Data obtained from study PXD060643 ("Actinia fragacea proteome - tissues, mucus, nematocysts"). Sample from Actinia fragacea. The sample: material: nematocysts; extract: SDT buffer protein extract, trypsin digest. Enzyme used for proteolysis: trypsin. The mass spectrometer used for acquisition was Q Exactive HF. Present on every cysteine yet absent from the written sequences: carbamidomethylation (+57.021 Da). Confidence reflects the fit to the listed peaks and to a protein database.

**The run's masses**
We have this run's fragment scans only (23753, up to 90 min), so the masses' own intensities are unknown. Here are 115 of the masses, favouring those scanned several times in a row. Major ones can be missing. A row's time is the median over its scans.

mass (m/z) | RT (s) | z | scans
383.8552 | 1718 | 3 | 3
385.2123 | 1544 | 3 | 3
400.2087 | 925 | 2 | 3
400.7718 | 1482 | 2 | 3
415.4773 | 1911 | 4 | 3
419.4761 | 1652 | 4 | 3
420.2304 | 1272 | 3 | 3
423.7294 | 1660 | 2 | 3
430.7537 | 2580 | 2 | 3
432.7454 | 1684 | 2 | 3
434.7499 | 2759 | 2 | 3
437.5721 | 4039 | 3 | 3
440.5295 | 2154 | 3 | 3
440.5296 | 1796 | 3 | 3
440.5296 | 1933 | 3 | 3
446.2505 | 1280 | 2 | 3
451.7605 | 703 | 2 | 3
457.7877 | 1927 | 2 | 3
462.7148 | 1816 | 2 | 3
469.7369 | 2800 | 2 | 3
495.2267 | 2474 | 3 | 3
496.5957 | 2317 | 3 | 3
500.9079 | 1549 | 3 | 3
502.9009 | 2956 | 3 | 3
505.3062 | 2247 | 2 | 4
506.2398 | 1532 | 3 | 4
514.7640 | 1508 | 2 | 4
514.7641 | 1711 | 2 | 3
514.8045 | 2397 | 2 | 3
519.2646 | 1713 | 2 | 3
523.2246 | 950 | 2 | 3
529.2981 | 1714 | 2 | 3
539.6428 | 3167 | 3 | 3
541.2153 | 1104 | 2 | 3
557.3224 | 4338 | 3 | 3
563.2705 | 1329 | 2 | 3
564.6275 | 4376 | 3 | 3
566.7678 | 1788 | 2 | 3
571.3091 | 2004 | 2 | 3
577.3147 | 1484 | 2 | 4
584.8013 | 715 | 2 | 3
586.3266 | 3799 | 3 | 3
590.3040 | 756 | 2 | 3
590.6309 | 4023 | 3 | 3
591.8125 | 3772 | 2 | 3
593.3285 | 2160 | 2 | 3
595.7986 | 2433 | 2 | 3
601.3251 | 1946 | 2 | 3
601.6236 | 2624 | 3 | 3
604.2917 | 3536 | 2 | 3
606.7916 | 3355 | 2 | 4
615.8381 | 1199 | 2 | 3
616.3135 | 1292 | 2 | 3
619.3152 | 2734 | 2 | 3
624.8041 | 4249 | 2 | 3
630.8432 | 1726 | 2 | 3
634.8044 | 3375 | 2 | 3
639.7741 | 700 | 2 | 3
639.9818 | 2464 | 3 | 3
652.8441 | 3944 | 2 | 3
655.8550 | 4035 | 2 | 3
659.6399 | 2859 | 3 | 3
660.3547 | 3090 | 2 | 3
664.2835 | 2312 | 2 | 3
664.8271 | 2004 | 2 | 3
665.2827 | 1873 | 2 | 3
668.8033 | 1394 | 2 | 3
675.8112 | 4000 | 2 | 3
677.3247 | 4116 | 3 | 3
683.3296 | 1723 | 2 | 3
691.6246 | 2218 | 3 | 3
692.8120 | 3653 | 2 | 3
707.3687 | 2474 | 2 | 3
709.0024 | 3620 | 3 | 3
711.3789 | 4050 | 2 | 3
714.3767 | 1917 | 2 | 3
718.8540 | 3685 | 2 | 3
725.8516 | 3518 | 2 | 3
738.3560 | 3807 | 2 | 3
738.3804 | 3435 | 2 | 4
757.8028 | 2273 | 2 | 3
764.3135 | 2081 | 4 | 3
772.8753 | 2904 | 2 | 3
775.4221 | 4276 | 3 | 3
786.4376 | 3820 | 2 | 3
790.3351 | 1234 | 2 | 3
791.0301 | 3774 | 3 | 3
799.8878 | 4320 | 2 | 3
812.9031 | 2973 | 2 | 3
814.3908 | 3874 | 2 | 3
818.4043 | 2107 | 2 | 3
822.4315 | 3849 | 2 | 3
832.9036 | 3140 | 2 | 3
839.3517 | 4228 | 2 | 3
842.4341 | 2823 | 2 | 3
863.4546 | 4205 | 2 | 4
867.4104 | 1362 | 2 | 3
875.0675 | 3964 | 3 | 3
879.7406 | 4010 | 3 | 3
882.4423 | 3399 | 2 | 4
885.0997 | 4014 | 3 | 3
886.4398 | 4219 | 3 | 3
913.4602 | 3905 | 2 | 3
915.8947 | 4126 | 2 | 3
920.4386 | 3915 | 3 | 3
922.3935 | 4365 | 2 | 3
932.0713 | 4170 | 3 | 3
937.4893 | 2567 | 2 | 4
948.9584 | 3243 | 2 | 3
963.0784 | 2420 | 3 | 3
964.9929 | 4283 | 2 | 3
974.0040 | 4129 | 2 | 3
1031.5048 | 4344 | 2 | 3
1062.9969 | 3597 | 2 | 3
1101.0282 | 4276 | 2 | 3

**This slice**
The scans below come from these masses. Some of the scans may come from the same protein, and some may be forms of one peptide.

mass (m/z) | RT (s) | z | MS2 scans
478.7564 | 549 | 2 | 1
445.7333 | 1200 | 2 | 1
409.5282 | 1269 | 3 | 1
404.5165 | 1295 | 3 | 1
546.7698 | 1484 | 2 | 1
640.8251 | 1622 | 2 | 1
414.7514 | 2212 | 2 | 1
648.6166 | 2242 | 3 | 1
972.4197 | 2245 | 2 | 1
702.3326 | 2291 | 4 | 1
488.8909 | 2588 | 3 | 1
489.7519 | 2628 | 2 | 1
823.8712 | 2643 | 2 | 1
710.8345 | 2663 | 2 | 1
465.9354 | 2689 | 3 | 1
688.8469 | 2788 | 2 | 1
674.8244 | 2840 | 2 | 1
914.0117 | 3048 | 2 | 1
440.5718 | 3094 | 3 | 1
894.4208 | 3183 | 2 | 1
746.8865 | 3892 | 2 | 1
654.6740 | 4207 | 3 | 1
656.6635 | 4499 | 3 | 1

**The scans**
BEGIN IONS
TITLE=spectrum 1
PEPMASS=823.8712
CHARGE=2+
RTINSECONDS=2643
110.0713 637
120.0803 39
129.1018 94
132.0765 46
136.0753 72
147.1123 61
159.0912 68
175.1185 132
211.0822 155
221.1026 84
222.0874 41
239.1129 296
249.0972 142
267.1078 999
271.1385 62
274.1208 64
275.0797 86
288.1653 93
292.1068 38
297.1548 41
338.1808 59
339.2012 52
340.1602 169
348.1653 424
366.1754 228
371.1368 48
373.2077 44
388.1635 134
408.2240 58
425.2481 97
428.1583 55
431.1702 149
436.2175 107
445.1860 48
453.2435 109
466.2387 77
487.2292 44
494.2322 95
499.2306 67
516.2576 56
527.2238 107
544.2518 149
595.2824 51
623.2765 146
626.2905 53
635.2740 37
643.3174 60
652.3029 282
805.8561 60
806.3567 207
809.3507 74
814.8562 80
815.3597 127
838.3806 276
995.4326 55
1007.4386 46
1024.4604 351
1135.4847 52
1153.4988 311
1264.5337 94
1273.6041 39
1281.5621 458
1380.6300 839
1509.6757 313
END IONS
Best candidate: no confident match

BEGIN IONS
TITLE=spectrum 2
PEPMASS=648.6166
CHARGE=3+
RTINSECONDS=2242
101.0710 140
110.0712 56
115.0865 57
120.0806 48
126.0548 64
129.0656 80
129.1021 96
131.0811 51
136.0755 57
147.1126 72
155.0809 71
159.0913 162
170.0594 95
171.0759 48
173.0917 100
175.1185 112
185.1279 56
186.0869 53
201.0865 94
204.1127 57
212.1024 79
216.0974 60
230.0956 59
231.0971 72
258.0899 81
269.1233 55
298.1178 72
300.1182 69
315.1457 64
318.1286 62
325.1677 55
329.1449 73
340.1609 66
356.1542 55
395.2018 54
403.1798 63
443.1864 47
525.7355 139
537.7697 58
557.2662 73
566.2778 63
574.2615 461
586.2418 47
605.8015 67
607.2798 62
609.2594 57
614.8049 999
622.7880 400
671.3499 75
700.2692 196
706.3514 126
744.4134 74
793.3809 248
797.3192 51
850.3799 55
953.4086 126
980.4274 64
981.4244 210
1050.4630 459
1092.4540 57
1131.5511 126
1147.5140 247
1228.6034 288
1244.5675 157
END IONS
Best candidate: AEQGGPCPPPCSGPFTER
Confidence in the match: moderate, 75%
Matched peaks: Q immonium at 101.0710 | F immonium at 120.0806 | internal-GP at 155.0809 | a2 at 173.0917 | y1 at 175.1185 | internal-QG at 186.0869 | b2 at 201.0865 | internal-GGP at 212.1024 | internal-PC-CO at 230.0956 | internal-TE at 231.0971 | internal-PC at 258.0899 | y5(2+) at 325.1677 | b3 at 329.1449 | internal-QGGP at 340.1609 | b5 at 443.1864 | y9(2+) at 525.7355 | y10(2+) at 574.2615 | y11(2+) at 622.7880 | b7 at 700.2692 | y6 at 706.3514 | y7 at 793.3809 | b8 at 797.3192 | y8 at 953.4086 | y9 at 1050.4630 | y10 at 1147.5140 | y11 at 1244.5675

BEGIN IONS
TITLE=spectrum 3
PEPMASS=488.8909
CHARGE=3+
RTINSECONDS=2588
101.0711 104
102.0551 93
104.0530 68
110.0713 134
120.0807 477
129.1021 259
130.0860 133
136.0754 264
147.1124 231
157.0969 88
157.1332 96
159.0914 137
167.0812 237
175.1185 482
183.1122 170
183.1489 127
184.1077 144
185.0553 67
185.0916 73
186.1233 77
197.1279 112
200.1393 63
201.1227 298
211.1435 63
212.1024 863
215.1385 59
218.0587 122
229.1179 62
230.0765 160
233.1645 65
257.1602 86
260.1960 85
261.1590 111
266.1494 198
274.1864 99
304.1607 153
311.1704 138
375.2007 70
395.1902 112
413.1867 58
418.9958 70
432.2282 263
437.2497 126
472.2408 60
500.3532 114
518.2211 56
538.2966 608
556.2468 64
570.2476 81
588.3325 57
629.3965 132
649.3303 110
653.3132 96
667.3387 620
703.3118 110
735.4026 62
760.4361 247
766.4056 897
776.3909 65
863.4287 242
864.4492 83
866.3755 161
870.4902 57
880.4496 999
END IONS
Best candidate: EVPSWYFHDER
Confidence in the match: very strong, 99%
Matched peaks: a1 at 102.0551 | H immonium at 110.0713 | F immonium at 120.0807 | Y immonium at 136.0754 | W immonium at 159.0914 | y1 at 175.1185 | a2 at 201.1227 | b2 at 229.1179 | y2 at 304.1607 | b4-H2O at 395.1902 | y7-NH3(2+) at 518.2211 | y4 at 556.2468 | y8(2+) at 570.2476 | y5 at 703.3118 | y6 at 866.3755

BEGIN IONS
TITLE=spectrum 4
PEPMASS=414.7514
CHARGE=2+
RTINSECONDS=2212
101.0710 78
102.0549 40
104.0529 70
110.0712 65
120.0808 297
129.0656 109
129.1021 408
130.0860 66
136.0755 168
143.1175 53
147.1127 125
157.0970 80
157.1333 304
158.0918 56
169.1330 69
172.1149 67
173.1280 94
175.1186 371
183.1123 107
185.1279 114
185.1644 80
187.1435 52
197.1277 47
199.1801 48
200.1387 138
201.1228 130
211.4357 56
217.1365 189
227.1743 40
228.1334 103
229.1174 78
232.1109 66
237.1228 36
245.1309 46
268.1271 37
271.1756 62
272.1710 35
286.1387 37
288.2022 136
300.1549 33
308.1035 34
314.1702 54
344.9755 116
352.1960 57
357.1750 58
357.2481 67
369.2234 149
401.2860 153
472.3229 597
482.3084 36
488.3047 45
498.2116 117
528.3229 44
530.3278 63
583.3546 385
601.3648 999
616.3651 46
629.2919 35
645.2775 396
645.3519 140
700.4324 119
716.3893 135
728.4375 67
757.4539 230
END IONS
Best candidate: AGVEALIR
Confidence in the match: very strong, 99%
Matched peaks: a2 at 101.0710 | E immonium at 102.0549 | b2 at 129.0656 | internal-GV-CO at 129.1021 | internal-GV at 157.0970 | internal-AL-CO at 157.1333 | y1-NH3 at 158.0918 | y1 at 175.1186 | internal-AL at 185.1279 | internal-LI-CO at 199.1801 | a3 at 200.1387 | internal-VE-CO at 201.1228 | internal-LI at 227.1743 | b3 at 228.1334 | internal-VE at 229.1174 | internal-GVE-H2O at 268.1271 | y2-NH3 at 271.1756 | internal-GVE at 286.1387 | y2 at 288.2022 | internal-VEA at 300.1549 | internal-EAL at 314.1702 | b4 at 357.1750 | y3 at 401.2860 | y4 at 472.3229 | y5-H2O at 583.3546 | y5 at 601.3648 | y6 at 700.4324 | y7 at 757.4539

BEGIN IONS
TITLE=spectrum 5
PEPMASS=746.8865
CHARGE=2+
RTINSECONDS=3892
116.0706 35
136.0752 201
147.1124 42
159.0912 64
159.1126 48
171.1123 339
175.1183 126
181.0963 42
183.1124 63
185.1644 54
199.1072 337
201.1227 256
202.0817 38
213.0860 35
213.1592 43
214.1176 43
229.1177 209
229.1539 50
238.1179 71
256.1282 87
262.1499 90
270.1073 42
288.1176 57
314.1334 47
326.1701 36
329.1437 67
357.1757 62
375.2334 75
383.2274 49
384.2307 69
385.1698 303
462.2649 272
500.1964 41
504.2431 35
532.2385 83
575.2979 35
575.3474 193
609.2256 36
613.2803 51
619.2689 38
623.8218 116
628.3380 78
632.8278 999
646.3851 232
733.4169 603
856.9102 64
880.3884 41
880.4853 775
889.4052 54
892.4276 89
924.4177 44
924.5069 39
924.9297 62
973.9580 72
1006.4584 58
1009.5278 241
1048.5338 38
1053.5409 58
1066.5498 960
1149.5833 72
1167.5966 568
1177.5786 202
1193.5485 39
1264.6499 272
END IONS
Best candidate: LDPTGEFSALSLSR
Confidence in the match: very strong, 99%
Matched peaks: internal-PT-CO at 171.1123 | y1 at 175.1183 | internal-PT-H2O at 181.0963 | internal-PT at 199.1072 | a2 at 201.1227 | internal-DP at 213.0860 | b2 at 229.1177 | internal-PTG-H2O at 238.1179 | internal-PTG at 256.1282 | y2 at 262.1499 | internal-TGE-H2O at 270.1073 | internal-TGE at 288.1176 | internal-DPT at 314.1334 | b3 at 326.1701 | y3 at 375.2334 | internal-PTGE at 385.1698 | y4 at 462.2649 | internal-PTGEF at 532.2385 | y11-H2O(2+) at 575.2979 | y5 at 575.3474 | b6 at 613.2803 | internal-PTGEFS at 619.2689 | y12-H2O(2+) at 623.8218 | y12(2+) at 632.8278 | y6 at 646.3851 | y7 at 733.4169 | y8 at 880.4853 | y9 at 1009.5278 | y10-H2O at 1048.5338 | y10 at 1066.5498 | y11-H2O at 1149.5833 | y11 at 1167.5966 | y12 at 1264.6499

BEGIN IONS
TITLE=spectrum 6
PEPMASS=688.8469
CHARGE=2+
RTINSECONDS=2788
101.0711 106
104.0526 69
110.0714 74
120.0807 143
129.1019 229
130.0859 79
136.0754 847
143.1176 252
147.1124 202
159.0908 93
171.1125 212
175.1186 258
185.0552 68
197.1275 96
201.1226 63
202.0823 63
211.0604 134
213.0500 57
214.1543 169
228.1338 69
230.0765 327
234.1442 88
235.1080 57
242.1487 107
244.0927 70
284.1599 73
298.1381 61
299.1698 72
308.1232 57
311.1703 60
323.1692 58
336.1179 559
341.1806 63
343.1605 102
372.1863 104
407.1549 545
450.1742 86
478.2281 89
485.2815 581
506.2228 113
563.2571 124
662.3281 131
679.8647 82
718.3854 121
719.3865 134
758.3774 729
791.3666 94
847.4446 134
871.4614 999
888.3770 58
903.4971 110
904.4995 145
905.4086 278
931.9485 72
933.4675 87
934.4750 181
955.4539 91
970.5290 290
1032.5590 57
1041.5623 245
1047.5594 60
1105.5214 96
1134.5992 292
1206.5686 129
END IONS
Best candidate: DGYAVLASDGPGVR
Confidence in the match: strong, 90%
Matched peaks: Y immonium at 136.0754 | internal-AV-CO at 143.1176 | internal-AV at 171.1125 | y1 at 175.1186 | internal-YA at 235.1080 | a3 at 308.1232 | internal-GPGV at 311.1703 | b3 at 336.1179 | b4 at 407.1549 | a5 at 478.2281 | y5 at 485.2815 | b5 at 506.2228 | y8 at 758.3774 | y9 at 871.4614 | y10 at 970.5290 | y11 at 1041.5623

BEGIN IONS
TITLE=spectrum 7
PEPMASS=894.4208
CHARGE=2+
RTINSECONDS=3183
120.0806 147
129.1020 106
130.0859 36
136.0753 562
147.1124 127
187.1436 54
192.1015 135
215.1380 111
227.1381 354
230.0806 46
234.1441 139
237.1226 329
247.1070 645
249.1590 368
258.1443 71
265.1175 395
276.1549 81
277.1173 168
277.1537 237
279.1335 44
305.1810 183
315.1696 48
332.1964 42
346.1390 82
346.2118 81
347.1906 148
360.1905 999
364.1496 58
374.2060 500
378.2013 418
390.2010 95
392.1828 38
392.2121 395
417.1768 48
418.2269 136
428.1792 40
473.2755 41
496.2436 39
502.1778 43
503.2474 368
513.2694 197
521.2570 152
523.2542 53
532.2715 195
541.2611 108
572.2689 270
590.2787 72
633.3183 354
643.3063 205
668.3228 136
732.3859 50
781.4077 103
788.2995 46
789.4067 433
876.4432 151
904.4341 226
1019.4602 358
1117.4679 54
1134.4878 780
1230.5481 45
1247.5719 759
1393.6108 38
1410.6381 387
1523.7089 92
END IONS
Best candidate: YTLYLDDDGVTNAAEK
Confidence in the match: very strong, 99%
Matched peaks: y1-H2O at 129.1020 | y1-NH3 at 130.0859 | Y immonium at 136.0753 | y1 at 147.1124 | internal-TL-CO at 187.1436 | internal-TL at 215.1380 | a2 at 237.1226 | b2-H2O at 247.1070 | internal-LY-CO at 249.1590 | y2-H2O at 258.1443 | b2 at 265.1175 | y2 at 276.1549 | internal-LY at 277.1537 | y3 at 347.1906 | b3-H2O at 360.1905 | b3 at 378.2013 | internal-YLD at 392.1828 | y4 at 418.2269 | a4 at 513.2694 | b4-H2O at 523.2542 | y5 at 532.2715 | b4 at 541.2611 | y6 at 633.3183 | y7 at 732.3859 | y8 at 789.4067 | y9 at 904.4341 | y10 at 1019.4602 | y11-NH3 at 1117.4679 | y11 at 1134.4878 | y12-NH3 at 1230.5481 | y12 at 1247.5719 | y13-NH3 at 1393.6108 | y13 at 1410.6381 | y14 at 1523.7089

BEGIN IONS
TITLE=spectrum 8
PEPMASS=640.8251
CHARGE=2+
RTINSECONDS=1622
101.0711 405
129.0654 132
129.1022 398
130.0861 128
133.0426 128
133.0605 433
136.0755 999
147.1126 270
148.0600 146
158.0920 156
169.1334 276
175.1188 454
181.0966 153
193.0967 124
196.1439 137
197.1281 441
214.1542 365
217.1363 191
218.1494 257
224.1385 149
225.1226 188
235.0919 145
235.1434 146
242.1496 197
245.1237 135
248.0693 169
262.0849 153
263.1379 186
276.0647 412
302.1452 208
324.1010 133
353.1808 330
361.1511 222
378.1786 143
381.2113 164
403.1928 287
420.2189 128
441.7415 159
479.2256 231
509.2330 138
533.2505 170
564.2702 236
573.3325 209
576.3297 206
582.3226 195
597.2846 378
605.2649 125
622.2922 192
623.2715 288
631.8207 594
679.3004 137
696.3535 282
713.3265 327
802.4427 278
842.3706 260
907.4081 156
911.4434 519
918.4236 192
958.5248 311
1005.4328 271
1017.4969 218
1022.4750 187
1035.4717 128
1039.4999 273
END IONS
Best candidate: QLQSQVSEYAK
Confidence in the match: very strong, 99%
Matched peaks: a1 at 101.0711 | y1-H2O at 129.1022 | y1-NH3 at 130.0861 | Y immonium at 136.0755 | y1 at 147.1126 | a2 at 214.1542 | y2 at 218.1494 | b2-H2O at 224.1385 | b2-NH3 at 225.1226 | b2 at 242.1496 | b3-NH3 at 353.1808 | y3 at 381.2113 | y5 at 597.2846 | precursor-H2O(2+) at 631.8207 | y6 at 696.3535 | y8 at 911.4434 | y9-NH3 at 1022.4750 | y9 at 1039.4999

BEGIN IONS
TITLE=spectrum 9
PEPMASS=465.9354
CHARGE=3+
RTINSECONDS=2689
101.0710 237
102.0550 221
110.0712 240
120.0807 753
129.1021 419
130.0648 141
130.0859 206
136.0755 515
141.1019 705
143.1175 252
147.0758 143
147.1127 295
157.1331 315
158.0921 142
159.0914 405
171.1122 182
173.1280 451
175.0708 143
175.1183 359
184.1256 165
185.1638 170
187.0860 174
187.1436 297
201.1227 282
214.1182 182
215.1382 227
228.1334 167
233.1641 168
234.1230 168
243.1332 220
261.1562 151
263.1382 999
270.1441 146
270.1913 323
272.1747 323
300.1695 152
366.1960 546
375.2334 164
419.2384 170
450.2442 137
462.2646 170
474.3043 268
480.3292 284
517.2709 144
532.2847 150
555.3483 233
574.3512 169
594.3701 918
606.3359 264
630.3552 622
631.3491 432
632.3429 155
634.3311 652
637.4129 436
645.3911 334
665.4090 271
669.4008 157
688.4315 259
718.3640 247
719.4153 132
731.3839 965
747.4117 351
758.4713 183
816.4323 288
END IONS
Best candidate: RLPLNAPCVSLR
Confidence in the match: very strong, 99%
Matched peaks: y1-NH3 at 158.0921 | y1 at 175.1183 | b3(2+) at 184.1256 | b2 at 270.1913 | y6(2+) at 366.1960 | y3 at 375.2334 | y4 at 474.3043 | b4 at 480.3292 | b5 at 594.3701 | y5 at 634.3311 | a6 at 637.4129 | b6 at 665.4090 | y6 at 731.3839

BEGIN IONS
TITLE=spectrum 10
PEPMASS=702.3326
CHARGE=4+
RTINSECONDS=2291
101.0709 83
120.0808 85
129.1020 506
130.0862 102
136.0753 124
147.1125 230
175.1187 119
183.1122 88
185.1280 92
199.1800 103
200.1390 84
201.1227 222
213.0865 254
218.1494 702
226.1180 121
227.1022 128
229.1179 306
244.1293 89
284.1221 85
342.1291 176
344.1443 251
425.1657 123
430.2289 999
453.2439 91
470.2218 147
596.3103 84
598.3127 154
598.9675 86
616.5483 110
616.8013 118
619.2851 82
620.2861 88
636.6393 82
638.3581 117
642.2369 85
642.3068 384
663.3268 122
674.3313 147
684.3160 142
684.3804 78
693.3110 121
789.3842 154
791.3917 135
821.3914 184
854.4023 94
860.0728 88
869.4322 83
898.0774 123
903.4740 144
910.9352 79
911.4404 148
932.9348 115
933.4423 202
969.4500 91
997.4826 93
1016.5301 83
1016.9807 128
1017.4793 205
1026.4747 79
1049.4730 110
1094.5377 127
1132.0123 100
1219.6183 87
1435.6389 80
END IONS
Best candidate: IDDPEDKKPEDWDKPQNIPDPDAK as its M+1 isotope
Confidence in the match: weak, 50%
Next best: IDDPEDKKPEDWDKPQ[Deamidated]NIPDPDAK [very weak, 5%]
Matched peaks, assuming the first: Q immonium at 101.0709 | y1-H2O at 129.1020 | y1-NH3 at 130.0862 | y1 at 147.1125 | y2-H2O at 200.1390 | a2 at 201.1227 | internal-DP at 213.0865 | y2 at 218.1494 | internal-PQ at 226.1180 | internal-PE at 227.1022 | b2 at 229.1179 | internal-DK at 244.1293 | internal-PDA at 284.1221 | internal-DPE at 342.1291 | b3 at 344.1443 | internal-PDPD at 425.1657 | y4 at 430.2289 | internal-PQNI at 453.2439 | internal-PEDK at 470.2218 | internal-PEDKK at 598.3127 | y6 at 642.3068 | b17(3+) at 684.3160 | y21(3+) at 821.3914 | y8 at 869.4322 | y23(3+) at 898.0774 | y16(2+) at 932.9348 | y16(2+) iso1 at 933.4423 | y9 at 997.4826 | y10 at 1094.5377

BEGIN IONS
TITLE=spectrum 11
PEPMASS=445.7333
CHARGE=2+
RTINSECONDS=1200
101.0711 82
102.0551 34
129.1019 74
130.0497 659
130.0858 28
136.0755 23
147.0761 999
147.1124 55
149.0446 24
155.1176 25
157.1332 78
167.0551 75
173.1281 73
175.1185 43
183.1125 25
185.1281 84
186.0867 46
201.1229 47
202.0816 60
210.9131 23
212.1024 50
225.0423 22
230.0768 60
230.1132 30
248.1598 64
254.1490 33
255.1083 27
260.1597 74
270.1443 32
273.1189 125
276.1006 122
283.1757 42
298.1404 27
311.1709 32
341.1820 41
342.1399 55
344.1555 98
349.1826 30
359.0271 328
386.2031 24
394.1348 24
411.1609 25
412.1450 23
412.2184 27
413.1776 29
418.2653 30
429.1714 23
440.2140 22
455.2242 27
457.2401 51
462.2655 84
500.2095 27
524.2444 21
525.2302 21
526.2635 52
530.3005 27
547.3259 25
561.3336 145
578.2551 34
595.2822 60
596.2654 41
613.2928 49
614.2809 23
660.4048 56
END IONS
Best candidate: IASNASSIQ
Confidence in the match: very strong, 99%
Matched peaks: Q immonium at 101.0711 | y1-NH3 at 130.0497 | y1 at 147.0761 | a2 at 157.1332 | internal-SI-CO at 173.1281 | internal-SI-H2O at 183.1125 | b2 at 185.1281 | internal-NA at 186.0867 | internal-SI at 201.1229 | internal-SN at 202.0816 | b3-H2O at 254.1490 | internal-ASN-H2O at 255.1083 | y2 at 260.1597 | internal-ASN at 273.1189 | internal-ASNA at 344.1555 | b4 at 386.2031 | b5-NH3 at 440.2140 | b5 at 457.2401 | b6-H2O at 526.2635 | b7-H2O at 613.2928 | b7-NH3 at 614.2809

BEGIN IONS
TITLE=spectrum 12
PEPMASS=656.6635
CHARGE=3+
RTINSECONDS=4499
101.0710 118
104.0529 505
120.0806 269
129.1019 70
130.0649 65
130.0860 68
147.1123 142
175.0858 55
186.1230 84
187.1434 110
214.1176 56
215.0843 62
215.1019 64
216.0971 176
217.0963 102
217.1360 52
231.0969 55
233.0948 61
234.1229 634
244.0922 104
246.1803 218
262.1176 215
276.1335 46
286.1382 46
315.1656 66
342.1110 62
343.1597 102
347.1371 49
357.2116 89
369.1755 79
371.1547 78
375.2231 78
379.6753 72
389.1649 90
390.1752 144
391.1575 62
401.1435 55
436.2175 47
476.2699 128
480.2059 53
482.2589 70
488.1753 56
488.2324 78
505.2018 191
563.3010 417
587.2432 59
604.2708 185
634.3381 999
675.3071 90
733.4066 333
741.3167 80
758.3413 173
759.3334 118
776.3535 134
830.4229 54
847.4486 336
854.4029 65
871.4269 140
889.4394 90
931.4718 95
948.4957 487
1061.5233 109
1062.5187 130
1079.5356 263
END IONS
Best candidate: no reliable match

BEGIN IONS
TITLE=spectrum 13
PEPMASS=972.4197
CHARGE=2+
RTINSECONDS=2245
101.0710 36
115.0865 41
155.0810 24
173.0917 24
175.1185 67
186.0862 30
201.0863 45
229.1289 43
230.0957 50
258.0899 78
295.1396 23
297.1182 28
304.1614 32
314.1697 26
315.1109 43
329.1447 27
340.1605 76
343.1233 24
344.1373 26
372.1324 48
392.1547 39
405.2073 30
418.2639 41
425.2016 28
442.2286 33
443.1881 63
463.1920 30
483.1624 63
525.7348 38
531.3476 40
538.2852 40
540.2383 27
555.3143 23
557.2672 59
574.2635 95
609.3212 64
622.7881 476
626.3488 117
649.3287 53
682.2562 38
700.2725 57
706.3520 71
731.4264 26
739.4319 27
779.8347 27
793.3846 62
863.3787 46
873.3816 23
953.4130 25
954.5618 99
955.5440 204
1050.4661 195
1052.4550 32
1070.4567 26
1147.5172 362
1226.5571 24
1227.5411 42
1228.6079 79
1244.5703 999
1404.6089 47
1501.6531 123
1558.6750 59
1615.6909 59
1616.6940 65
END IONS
Best candidate: AEQGGPCPPPCSGPFTER
Confidence in the match: moderate, 75%
Matched peaks: Q immonium at 101.0710 | internal-GP at 155.0810 | a2 at 173.0917 | y1 at 175.1185 | internal-QG at 186.0862 | b2 at 201.0863 | internal-PC-CO at 230.0957 | internal-PC at 258.0899 | y2 at 304.1614 | internal-GPC at 315.1109 | b3 at 329.1447 | internal-QGGP at 340.1605 | internal-GGPC at 372.1324 | y3 at 405.2073 | b5 at 443.1881 | y9(2+) at 525.7348 | b6 at 540.2383 | y10(2+) at 574.2635 | y11(2+) at 622.7881 | y5 at 649.3287 | b7-H2O at 682.2562 | b7 at 700.2725 | y6 at 706.3520 | y14(2+) at 779.8347 | y7 at 793.3846 | y16-H2O(2+) at 863.3787 | y8 at 953.4130 | y9 at 1050.4661 | y10 at 1147.5172 | y11-H2O at 1226.5571 | y11-NH3 at 1227.5411 | y11 at 1244.5703 | y12 at 1404.6089 | y13 at 1501.6531 | y14 at 1558.6750 | y15 at 1615.6909 | y15 iso1 at 1616.6940

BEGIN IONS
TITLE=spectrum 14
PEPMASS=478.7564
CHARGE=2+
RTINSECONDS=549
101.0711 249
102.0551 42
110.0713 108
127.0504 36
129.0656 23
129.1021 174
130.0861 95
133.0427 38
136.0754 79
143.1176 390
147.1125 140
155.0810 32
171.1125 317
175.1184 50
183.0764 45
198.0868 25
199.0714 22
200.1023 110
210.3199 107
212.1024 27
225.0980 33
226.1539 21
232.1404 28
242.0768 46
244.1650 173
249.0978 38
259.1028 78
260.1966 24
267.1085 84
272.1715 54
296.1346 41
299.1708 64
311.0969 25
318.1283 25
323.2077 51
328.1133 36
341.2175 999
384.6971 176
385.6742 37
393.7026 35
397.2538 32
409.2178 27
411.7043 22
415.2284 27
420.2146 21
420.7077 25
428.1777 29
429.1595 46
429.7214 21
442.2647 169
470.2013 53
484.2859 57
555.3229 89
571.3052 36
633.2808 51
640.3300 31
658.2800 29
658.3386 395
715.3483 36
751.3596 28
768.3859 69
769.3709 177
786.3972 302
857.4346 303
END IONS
Best candidate: VAQSETPPK
Confidence in the match: very strong, 99%
Matched peaks: Q immonium at 101.0711 | E immonium at 102.0551 | y1-H2O at 129.1021 | y1-NH3 at 130.0861 | a2 at 143.1176 | y1 at 147.1125 | b2 at 171.1125 | internal-AQ at 200.1023 | y2-H2O at 226.1539 | y2 at 244.1650 | b3 at 299.1708 | internal-SET at 318.1283 | y3-H2O at 323.2077 | y3 at 341.2175 | y7-H2O(2+) at 384.6971 | y7(2+) at 393.7026 | y8-H2O(2+) at 420.2146 | y8-NH3(2+) at 420.7077 | y4 at 442.2647 | y5 at 571.3052 | y6-H2O at 640.3300 | y6 at 658.3386 | y7-H2O at 768.3859 | y7-NH3 at 769.3709 | y7 at 786.3972 | y8 at 857.4346

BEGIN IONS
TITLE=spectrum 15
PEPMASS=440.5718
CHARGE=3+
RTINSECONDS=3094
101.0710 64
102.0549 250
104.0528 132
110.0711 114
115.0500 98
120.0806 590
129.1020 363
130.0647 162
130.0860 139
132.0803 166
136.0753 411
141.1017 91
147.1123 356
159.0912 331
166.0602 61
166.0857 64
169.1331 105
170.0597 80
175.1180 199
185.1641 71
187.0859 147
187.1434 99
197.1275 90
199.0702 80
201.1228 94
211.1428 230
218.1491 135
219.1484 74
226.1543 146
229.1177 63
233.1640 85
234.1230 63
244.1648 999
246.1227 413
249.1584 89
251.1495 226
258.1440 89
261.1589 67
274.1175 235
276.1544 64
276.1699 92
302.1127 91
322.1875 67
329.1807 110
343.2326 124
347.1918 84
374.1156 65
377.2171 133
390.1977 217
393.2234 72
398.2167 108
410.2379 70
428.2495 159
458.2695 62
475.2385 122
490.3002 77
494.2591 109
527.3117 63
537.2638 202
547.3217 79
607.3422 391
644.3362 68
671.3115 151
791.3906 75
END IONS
Best candidate: KFTLGEDWVPK
Confidence in the match: very strong, 99%
Matched peaks: E immonium at 102.0549 | F immonium at 120.0806 | y1-H2O at 129.1020 | y1-NH3 at 130.0860 | y1 at 147.1123 | W immonium at 159.0912 | y2-H2O at 226.1543 | y2 at 244.1648 | b2 at 276.1699 | y3 at 343.2326 | b3 at 377.2171 | b4 at 490.3002 | b5 at 547.3217 | y5 at 644.3362 | b7 at 791.3906

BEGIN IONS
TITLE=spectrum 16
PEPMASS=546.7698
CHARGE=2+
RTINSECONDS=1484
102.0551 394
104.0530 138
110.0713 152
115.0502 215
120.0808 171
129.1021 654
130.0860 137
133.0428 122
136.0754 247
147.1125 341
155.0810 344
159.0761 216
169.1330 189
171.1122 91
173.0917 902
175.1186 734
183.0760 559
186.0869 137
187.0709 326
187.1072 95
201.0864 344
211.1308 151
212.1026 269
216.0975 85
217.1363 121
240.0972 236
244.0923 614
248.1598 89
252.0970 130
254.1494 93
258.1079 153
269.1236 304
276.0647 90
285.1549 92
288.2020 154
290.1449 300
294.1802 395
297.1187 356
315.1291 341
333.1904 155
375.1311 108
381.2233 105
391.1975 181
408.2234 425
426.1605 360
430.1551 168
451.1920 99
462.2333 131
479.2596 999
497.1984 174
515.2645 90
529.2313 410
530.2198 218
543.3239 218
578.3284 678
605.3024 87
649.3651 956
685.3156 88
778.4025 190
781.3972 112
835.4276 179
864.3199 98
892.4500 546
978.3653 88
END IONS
Best candidate: EAGGEAVANFK
Confidence in the match: very strong, 99%
Matched peaks: a1 at 102.0551 | internal-GG at 115.0502 | F immonium at 120.0808 | y1-H2O at 129.1021 | y1-NH3 at 130.0860 | y1 at 147.1125 | internal-GE-CO at 159.0761 | internal-AV at 171.1122 | a2 at 173.0917 | b2-H2O at 183.0760 | internal-AN at 186.0869 | internal-GE at 187.0709 | b2 at 201.0864 | b3-H2O at 240.0972 | internal-GGE at 244.0923 | b3 at 258.1079 | internal-VAN at 285.1549 | y2 at 294.1802 | b4-H2O at 297.1187 | b4 at 315.1291 | y3-NH3 at 391.1975 | y3 at 408.2234 | b5-H2O at 426.1605 | y4-NH3 at 462.2333 | y4 at 479.2596 | b6-H2O at 497.1984 | y5 at 578.3284 | y6 at 649.3651 | b8 at 685.3156 | y7 at 778.4025 | y8 at 835.4276 | y9 at 892.4500

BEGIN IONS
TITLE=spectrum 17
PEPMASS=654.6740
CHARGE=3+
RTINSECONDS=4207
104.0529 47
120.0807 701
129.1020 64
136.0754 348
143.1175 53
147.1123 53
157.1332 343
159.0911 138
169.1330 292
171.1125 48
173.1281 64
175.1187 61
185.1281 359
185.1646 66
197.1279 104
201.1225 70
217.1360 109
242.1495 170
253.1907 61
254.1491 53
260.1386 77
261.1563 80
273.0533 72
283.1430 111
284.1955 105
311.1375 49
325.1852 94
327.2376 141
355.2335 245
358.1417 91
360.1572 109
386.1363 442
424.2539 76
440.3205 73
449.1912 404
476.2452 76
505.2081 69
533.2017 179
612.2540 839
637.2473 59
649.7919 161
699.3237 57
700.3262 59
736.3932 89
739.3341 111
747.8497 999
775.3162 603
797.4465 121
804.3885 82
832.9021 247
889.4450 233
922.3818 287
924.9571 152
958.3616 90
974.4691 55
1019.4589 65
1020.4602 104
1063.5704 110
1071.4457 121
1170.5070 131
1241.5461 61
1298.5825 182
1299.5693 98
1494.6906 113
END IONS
Best candidate: IALGLPVGAVINCADNTGGK with a sodium ion in place of a proton (+21.982 Da) (unlocalised)
Confidence in the match: strong, 90%
Matched peaks: y1-H2O at 129.1020 | y1 at 147.1123 | a2 at 157.1332 | b2 at 185.1281 | internal-ALG at 242.1495 | internal-PVG at 254.1491 | y3 at 261.1563 | internal-LGL at 284.1955 | internal-PVGA at 325.1852 | a4 at 327.2376 | b4 at 355.2335 | internal-PVGAV at 424.2539 | y5 at 476.2452 | y13(2+) at 649.7919 | y14(2+) at 699.3237 | y15-NH3(2+) at 739.3341 | y15(2+) at 747.8497 | y16(2+) at 804.3885 | y17(2+) at 832.9021 | y18(2+) at 889.4450 | y19(2+) at 924.9571 | y9 at 958.3616 | y10 at 1071.4457 | y11 at 1170.5070 | y12 at 1241.5461 | y13 at 1298.5825 | y15 at 1494.6906

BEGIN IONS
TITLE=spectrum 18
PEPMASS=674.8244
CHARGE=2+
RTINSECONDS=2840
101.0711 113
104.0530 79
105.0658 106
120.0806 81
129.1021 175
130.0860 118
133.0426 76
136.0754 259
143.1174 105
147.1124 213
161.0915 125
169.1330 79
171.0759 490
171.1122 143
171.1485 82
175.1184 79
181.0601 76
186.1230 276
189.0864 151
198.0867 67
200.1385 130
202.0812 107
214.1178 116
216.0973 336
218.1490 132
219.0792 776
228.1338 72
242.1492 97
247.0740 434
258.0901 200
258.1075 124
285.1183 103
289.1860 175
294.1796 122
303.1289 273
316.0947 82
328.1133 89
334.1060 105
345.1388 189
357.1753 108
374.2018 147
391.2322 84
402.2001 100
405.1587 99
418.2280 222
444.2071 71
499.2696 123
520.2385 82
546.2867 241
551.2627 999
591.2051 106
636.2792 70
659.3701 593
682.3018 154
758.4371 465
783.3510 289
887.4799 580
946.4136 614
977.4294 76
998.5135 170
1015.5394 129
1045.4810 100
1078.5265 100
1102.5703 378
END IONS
Best candidate: DMSQEVLQEAAK
Confidence in the match: very strong, 99%
Matched peaks: Q immonium at 101.0711 | M immonium at 104.0530 | y1-H2O at 129.1021 | y1-NH3 at 130.0860 | y1 at 147.1124 | internal-SQ-H2O at 198.0867 | y2-H2O at 200.1385 | internal-SQ at 216.0973 | y2 at 218.1490 | a2 at 219.0792 | internal-LQ at 242.1492 | b2 at 247.0740 | internal-QE at 258.1075 | y3 at 289.1860 | b3-H2O at 316.0947 | b3 at 334.1060 | internal-SQE at 345.1388 | internal-QEV at 357.1753 | y4 at 418.2280 | internal-SQEV at 444.2071 | y9-H2O(2+) at 499.2696 | y5 at 546.2867 | b5 at 591.2051 | y6 at 659.3701 | y7 at 758.4371 | y8 at 887.4799 | y9-NH3 at 998.5135 | y9 at 1015.5394 | y10 at 1102.5703

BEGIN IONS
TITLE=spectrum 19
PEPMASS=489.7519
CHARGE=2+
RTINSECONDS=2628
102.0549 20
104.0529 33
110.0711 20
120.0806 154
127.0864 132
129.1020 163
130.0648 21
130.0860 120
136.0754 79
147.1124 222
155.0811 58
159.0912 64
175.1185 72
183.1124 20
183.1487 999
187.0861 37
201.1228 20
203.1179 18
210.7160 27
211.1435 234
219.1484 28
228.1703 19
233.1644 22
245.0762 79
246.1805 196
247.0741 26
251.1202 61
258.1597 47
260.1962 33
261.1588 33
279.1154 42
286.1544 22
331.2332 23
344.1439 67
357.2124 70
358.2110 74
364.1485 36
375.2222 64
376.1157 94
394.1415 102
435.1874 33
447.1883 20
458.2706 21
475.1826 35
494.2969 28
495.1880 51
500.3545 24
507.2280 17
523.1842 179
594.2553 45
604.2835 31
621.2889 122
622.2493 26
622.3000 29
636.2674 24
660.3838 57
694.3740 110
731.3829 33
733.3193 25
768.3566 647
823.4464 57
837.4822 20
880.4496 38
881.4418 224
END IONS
Best candidate: PIFMDEVK
Confidence in the match: very strong, 99%
Matched peaks: E immonium at 102.0549 | M immonium at 104.0529 | F immonium at 120.0806 | y1-H2O at 129.1020 | y1-NH3 at 130.0860 | y1 at 147.1124 | a2 at 183.1487 | b2 at 211.1435 | y2-H2O at 228.1703 | internal-IF-CO at 233.1644 | internal-DE at 245.0762 | y2 at 246.1805 | internal-MD at 247.0741 | internal-FM-CO at 251.1202 | internal-IF at 261.1588 | internal-FM at 279.1154 | internal-DEV at 344.1439 | y3-H2O at 357.2124 | b3 at 358.2110 | y3 at 375.2222 | internal-MDE at 376.1157 | internal-FMD at 394.1415 | internal-MDEV at 475.1826 | internal-IFMD at 507.2280 | internal-FMDE at 523.1842 | b5 at 604.2835 | y5 at 621.2889 | b6 at 733.3193 | y6 at 768.3566 | y7 at 881.4418

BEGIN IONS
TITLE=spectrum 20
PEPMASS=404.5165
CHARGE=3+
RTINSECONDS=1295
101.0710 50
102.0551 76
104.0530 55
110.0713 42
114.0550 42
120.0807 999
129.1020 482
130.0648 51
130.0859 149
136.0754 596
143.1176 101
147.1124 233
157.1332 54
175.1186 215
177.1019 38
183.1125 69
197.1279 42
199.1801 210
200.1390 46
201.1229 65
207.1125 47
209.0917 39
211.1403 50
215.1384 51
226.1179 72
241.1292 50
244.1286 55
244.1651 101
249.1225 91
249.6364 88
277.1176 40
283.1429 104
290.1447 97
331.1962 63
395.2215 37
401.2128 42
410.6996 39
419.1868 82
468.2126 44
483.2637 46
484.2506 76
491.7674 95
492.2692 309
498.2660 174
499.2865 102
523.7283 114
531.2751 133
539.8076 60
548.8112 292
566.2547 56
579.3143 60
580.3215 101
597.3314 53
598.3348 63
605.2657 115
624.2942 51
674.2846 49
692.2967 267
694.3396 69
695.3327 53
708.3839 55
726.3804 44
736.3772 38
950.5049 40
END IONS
Best candidate: FEDKSWEDR
Confidence in the match: very strong, 99%
Matched peaks: E immonium at 102.0551 | F immonium at 120.0807 | y1 at 175.1186 | a2 at 249.1225 | b2 at 277.1176 | y2 at 290.1447 | y6(2+) at 410.6996 | y3 at 419.1868 | y7(2+) at 468.2126 | y8-H2O(2+) at 523.7283 | y4 at 605.2657 | y5-H2O at 674.2846 | y5 at 692.2967

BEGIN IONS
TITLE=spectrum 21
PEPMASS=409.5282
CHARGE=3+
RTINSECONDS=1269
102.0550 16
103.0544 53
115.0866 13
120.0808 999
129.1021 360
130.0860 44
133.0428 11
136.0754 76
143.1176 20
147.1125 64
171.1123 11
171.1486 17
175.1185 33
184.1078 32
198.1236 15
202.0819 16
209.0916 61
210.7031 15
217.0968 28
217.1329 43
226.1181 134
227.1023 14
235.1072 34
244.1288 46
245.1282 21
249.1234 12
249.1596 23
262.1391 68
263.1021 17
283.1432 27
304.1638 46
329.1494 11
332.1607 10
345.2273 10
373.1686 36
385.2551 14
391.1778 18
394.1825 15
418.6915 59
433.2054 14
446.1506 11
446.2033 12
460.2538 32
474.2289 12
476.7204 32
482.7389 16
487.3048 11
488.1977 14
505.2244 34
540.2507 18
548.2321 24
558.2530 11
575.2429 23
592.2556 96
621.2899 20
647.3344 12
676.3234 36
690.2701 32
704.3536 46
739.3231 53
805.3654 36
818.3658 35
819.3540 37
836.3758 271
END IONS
Best candidate: FDKPFSNEDK
Confidence in the match: very strong, 99%
Matched peaks: E immonium at 102.0550 | F immonium at 120.0808 | y1-H2O at 129.1021 | y1-NH3 at 130.0860 | y1 at 147.1125 | internal-SN at 202.0819 | internal-PF-CO at 217.1329 | a2 at 235.1072 | y2-H2O at 244.1288 | internal-PF at 245.1282 | y2 at 262.1391 | b2 at 263.1021 | internal-PFS at 332.1607 | y3-H2O at 373.1686 | y3 at 391.1778 | y7(2+) at 418.6915 | internal-SNED at 446.1506 | internal-PFSN at 446.2033 | internal-KPFS at 460.2538 | y8-NH3(2+) at 474.2289 | y8(2+) at 482.7389 | y4-NH3 at 488.1977 | y4 at 505.2244 | y9(2+) at 540.2507 | internal-PFSNE at 575.2429 | y5 at 592.2556 | internal-PFSNED at 690.2701 | y6 at 739.3231 | y7-H2O at 818.3658 | y7 at 836.3758

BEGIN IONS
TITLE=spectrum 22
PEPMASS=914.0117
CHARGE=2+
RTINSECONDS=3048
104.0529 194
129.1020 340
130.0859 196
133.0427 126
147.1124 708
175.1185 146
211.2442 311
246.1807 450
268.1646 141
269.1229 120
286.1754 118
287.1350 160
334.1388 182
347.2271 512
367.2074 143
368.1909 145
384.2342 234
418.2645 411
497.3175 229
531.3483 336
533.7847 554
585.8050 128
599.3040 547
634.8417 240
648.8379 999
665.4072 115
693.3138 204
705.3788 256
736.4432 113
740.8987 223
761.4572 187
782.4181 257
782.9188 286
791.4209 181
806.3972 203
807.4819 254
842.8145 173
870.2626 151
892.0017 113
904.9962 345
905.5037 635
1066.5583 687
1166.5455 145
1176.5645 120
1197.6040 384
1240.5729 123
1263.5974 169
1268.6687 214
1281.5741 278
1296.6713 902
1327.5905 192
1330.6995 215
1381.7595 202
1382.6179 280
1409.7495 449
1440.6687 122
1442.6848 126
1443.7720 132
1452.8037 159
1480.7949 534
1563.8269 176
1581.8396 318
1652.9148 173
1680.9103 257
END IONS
Best candidate: LNRLPAAASGDMVLATVK
Confidence in the match: very strong, 99%
Matched peaks: M immonium at 104.0529 | y1-H2O at 129.1020 | y1-NH3 at 130.0859 | y1 at 147.1124 | y2 at 246.1807 | internal-LAT-H2O at 268.1646 | internal-LAT at 286.1754 | internal-AASG at 287.1350 | y3 at 347.2271 | b3-NH3 at 367.2074 | b3 at 384.2342 | y4 at 418.2645 | b4 at 497.3175 | y5 at 531.3483 | b11(2+) at 533.7847 | b12(2+) at 599.3040 | b13(2+) at 648.8379 | b6 at 665.4072 | b14(2+) at 705.3788 | b7 at 736.4432 | b15(2+) at 740.8987 | y7 at 761.4572 | b16-H2O(2+) at 782.4181 | b16-H2O(2+) iso1 at 782.9188 | b16(2+) at 791.4209 | b8 at 807.4819 | precursor-H2O(2+) at 904.9962 | precursor-NH3(2+) at 905.5037 | b11 at 1066.5583 | b12 at 1197.6040 | a13 at 1268.6687 | b13 at 1296.6713 | y14 at 1330.6995 | a14 at 1381.7595 | b14 at 1409.7495 | y15 at 1443.7720 | a15 at 1452.8037 | b15 at 1480.7949 | b16-H2O at 1563.8269 | b16 at 1581.8396 | a17 at 1652.9148 | b17 at 1680.9103

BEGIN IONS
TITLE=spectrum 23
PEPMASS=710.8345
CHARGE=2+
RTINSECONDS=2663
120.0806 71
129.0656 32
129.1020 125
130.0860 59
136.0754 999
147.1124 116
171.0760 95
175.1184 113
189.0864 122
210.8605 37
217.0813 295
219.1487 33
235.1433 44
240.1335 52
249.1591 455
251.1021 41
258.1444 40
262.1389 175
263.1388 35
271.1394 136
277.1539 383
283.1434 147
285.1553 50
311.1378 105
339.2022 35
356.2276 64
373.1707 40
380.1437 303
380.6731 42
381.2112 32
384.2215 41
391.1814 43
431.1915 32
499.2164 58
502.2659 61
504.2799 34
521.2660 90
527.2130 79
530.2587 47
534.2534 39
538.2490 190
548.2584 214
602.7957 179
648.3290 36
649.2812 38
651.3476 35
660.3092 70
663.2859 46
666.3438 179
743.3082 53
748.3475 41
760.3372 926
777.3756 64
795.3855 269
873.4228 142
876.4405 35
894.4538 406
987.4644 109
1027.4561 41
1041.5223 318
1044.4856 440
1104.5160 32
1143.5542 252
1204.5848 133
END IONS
Best candidate: TDYFVEKFEDK
Confidence in the match: very strong, 99%
Matched peaks: F immonium at 120.0806 | y1-H2O at 129.1020 | y1-NH3 at 130.0860 | Y immonium at 136.0754 | y1 at 147.1124 | a2 at 189.0864 | b2 at 217.0813 | internal-EK-H2O at 240.1335 | internal-EK at 258.1444 | y2 at 262.1389 | internal-YF-CO at 283.1434 | internal-YF at 311.1378 | y3-H2O at 373.1707 | b3 at 380.1437 | y3 at 391.1814 | a4 at 499.2164 | internal-FVEK at 504.2799 | y8(2+) at 521.2660 | b4 at 527.2130 | internal-EKFE at 534.2534 | y4 at 538.2490 | y9(2+) at 602.7957 | y5-H2O at 648.3290 | y10(2+) at 660.3092 | y5 at 666.3438 | y6-H2O at 777.3756 | y6 at 795.3855 | y7-H2O at 876.4405 | y7 at 894.4538 | y8 at 1041.5223 | y9 at 1204.5848

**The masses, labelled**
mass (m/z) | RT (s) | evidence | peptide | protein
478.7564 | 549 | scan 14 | VAQSETPPK | Ubiquitin carboxyl-terminal hydrolase (A0A6P8HA04)
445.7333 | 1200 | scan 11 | IASNASSIQ | Large ribosomal subunit protein uL14 (A0A6P8HUQ6)
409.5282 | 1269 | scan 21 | FDKPFSNEDK | Calreticulin (A0A6P8J0L6)
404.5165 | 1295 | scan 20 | FEDKSWEDR | Calreticulin (A0A6P8J0L6)
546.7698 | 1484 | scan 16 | EAGGEAVANFK | Uncharacterized protein LOC116290231 (A0A6P8HK77)
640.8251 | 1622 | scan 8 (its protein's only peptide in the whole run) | QLQSQVSEYAK | DNA repair protein XRCC4-like (A0A6P8HX45) (rests on one peptide)
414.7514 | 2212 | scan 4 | AGVEALIR | 2,4-dienoyl-CoA reductase, mitochondrial-like (A0A6P8IB98)
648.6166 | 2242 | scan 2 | AEQGGPCPPPCSGPFTER (uncertain) | -
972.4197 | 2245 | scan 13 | AEQGGPCPPPCSGPFTER (uncertain) | -
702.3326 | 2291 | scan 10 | IDDPEDKKPEDWDKPQNIPDPDAK as its M+1 isotope (uncertain) | Calreticulin (A0A6P8J0L6), if the peptide is right
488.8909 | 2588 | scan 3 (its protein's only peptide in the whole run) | EVPSWYFHDER | Uncharacterized protein LOC116308308 isoform X1 (A0A6P8J4E8) (rests on one peptide)
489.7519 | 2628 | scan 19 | PIFMDEVK | Uncharacterized protein LOC116290231 (A0A6P8HK77)
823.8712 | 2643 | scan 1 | unknown | -
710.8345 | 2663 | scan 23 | TDYFVEKFEDK | Calreticulin (A0A6P8J0L6)
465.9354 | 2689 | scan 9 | RLPLNAPCVSLR | Uncharacterized protein LOC116307851 (A0A6P8J899)
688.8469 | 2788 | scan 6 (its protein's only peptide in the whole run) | DGYAVLASDGPGVR | Gephyrin-like (A0A6P8I0P5) (rests on one peptide)
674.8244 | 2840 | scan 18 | DMSQEVLQEAAK | Uncharacterized protein LOC116307851 (A0A6P8J899)
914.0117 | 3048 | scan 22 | LNRLPAAASGDMVLATVK | Large ribosomal subunit protein uL14 (A0A6P8HUQ6)
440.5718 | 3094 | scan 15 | KFTLGEDWVPK | Ubiquitin carboxyl-terminal hydrolase (A0A6P8HA04)
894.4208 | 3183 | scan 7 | YTLYLDDDGVTNAAEK | Uncharacterized protein LOC116290231 (A0A6P8HK77)
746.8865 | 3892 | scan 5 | LDPTGEFSALSLSR | 2,4-dienoyl-CoA reductase, mitochondrial-like (A0A6P8IB98)
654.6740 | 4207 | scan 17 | IALGLPVGAVINCADNTGGK and a sodium ion in place of a proton (+21.982 Da), position not fixed by the fragments | Large ribosomal subunit protein uL14 (A0A6P8HUQ6)
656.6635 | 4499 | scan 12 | unknown | -

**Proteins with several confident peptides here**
- Scans 4 and 5: 2 peptides of 2,4-dienoyl-CoA reductase, mitochondrial-like (LOC116297860, A0A6P8IB98, Actinia tenebrosa). These scans cover residues 221-228 and 258-271 of its 341 residues.
- Scans 7, 16 and 19: 3 peptides of Uncharacterized protein LOC116290231 (LOC116290231, A0A6P8HK77, Actinia tenebrosa). These scans cover residues 140-150, 689-696 and 832-847 of its 960 residues.
- Scans 9 and 18: 2 peptides of Uncharacterized protein LOC116307851 (LOC116307851, A0A6P8J899, Actinia tenebrosa). These scans cover residues 735-746 and 750-761 of its 1224 residues.
- Scans 11, 17 and 22: 3 peptides of Large ribosomal subunit protein uL14 (LOC116295442, A0A6P8HUQ6, Actinia tenebrosa). These scans cover residues 16-35, 49-66 and 132-140 of its 140 residues.
- Scans 14 and 15: 2 peptides of Ubiquitin carboxyl-terminal hydrolase (LOC116289244, A0A6P8HA04, Actinia tenebrosa). These scans cover residues 490-500 and 705-713 of its 725 residues.
- Scans 20, 21 and 23: 3 peptides of Calreticulin (LOC116307343, A0A6P8J0L6, Actinia tenebrosa). These scans cover residues 18-33 and 79-88 of its 439 residues. Scan 10 may belong here too.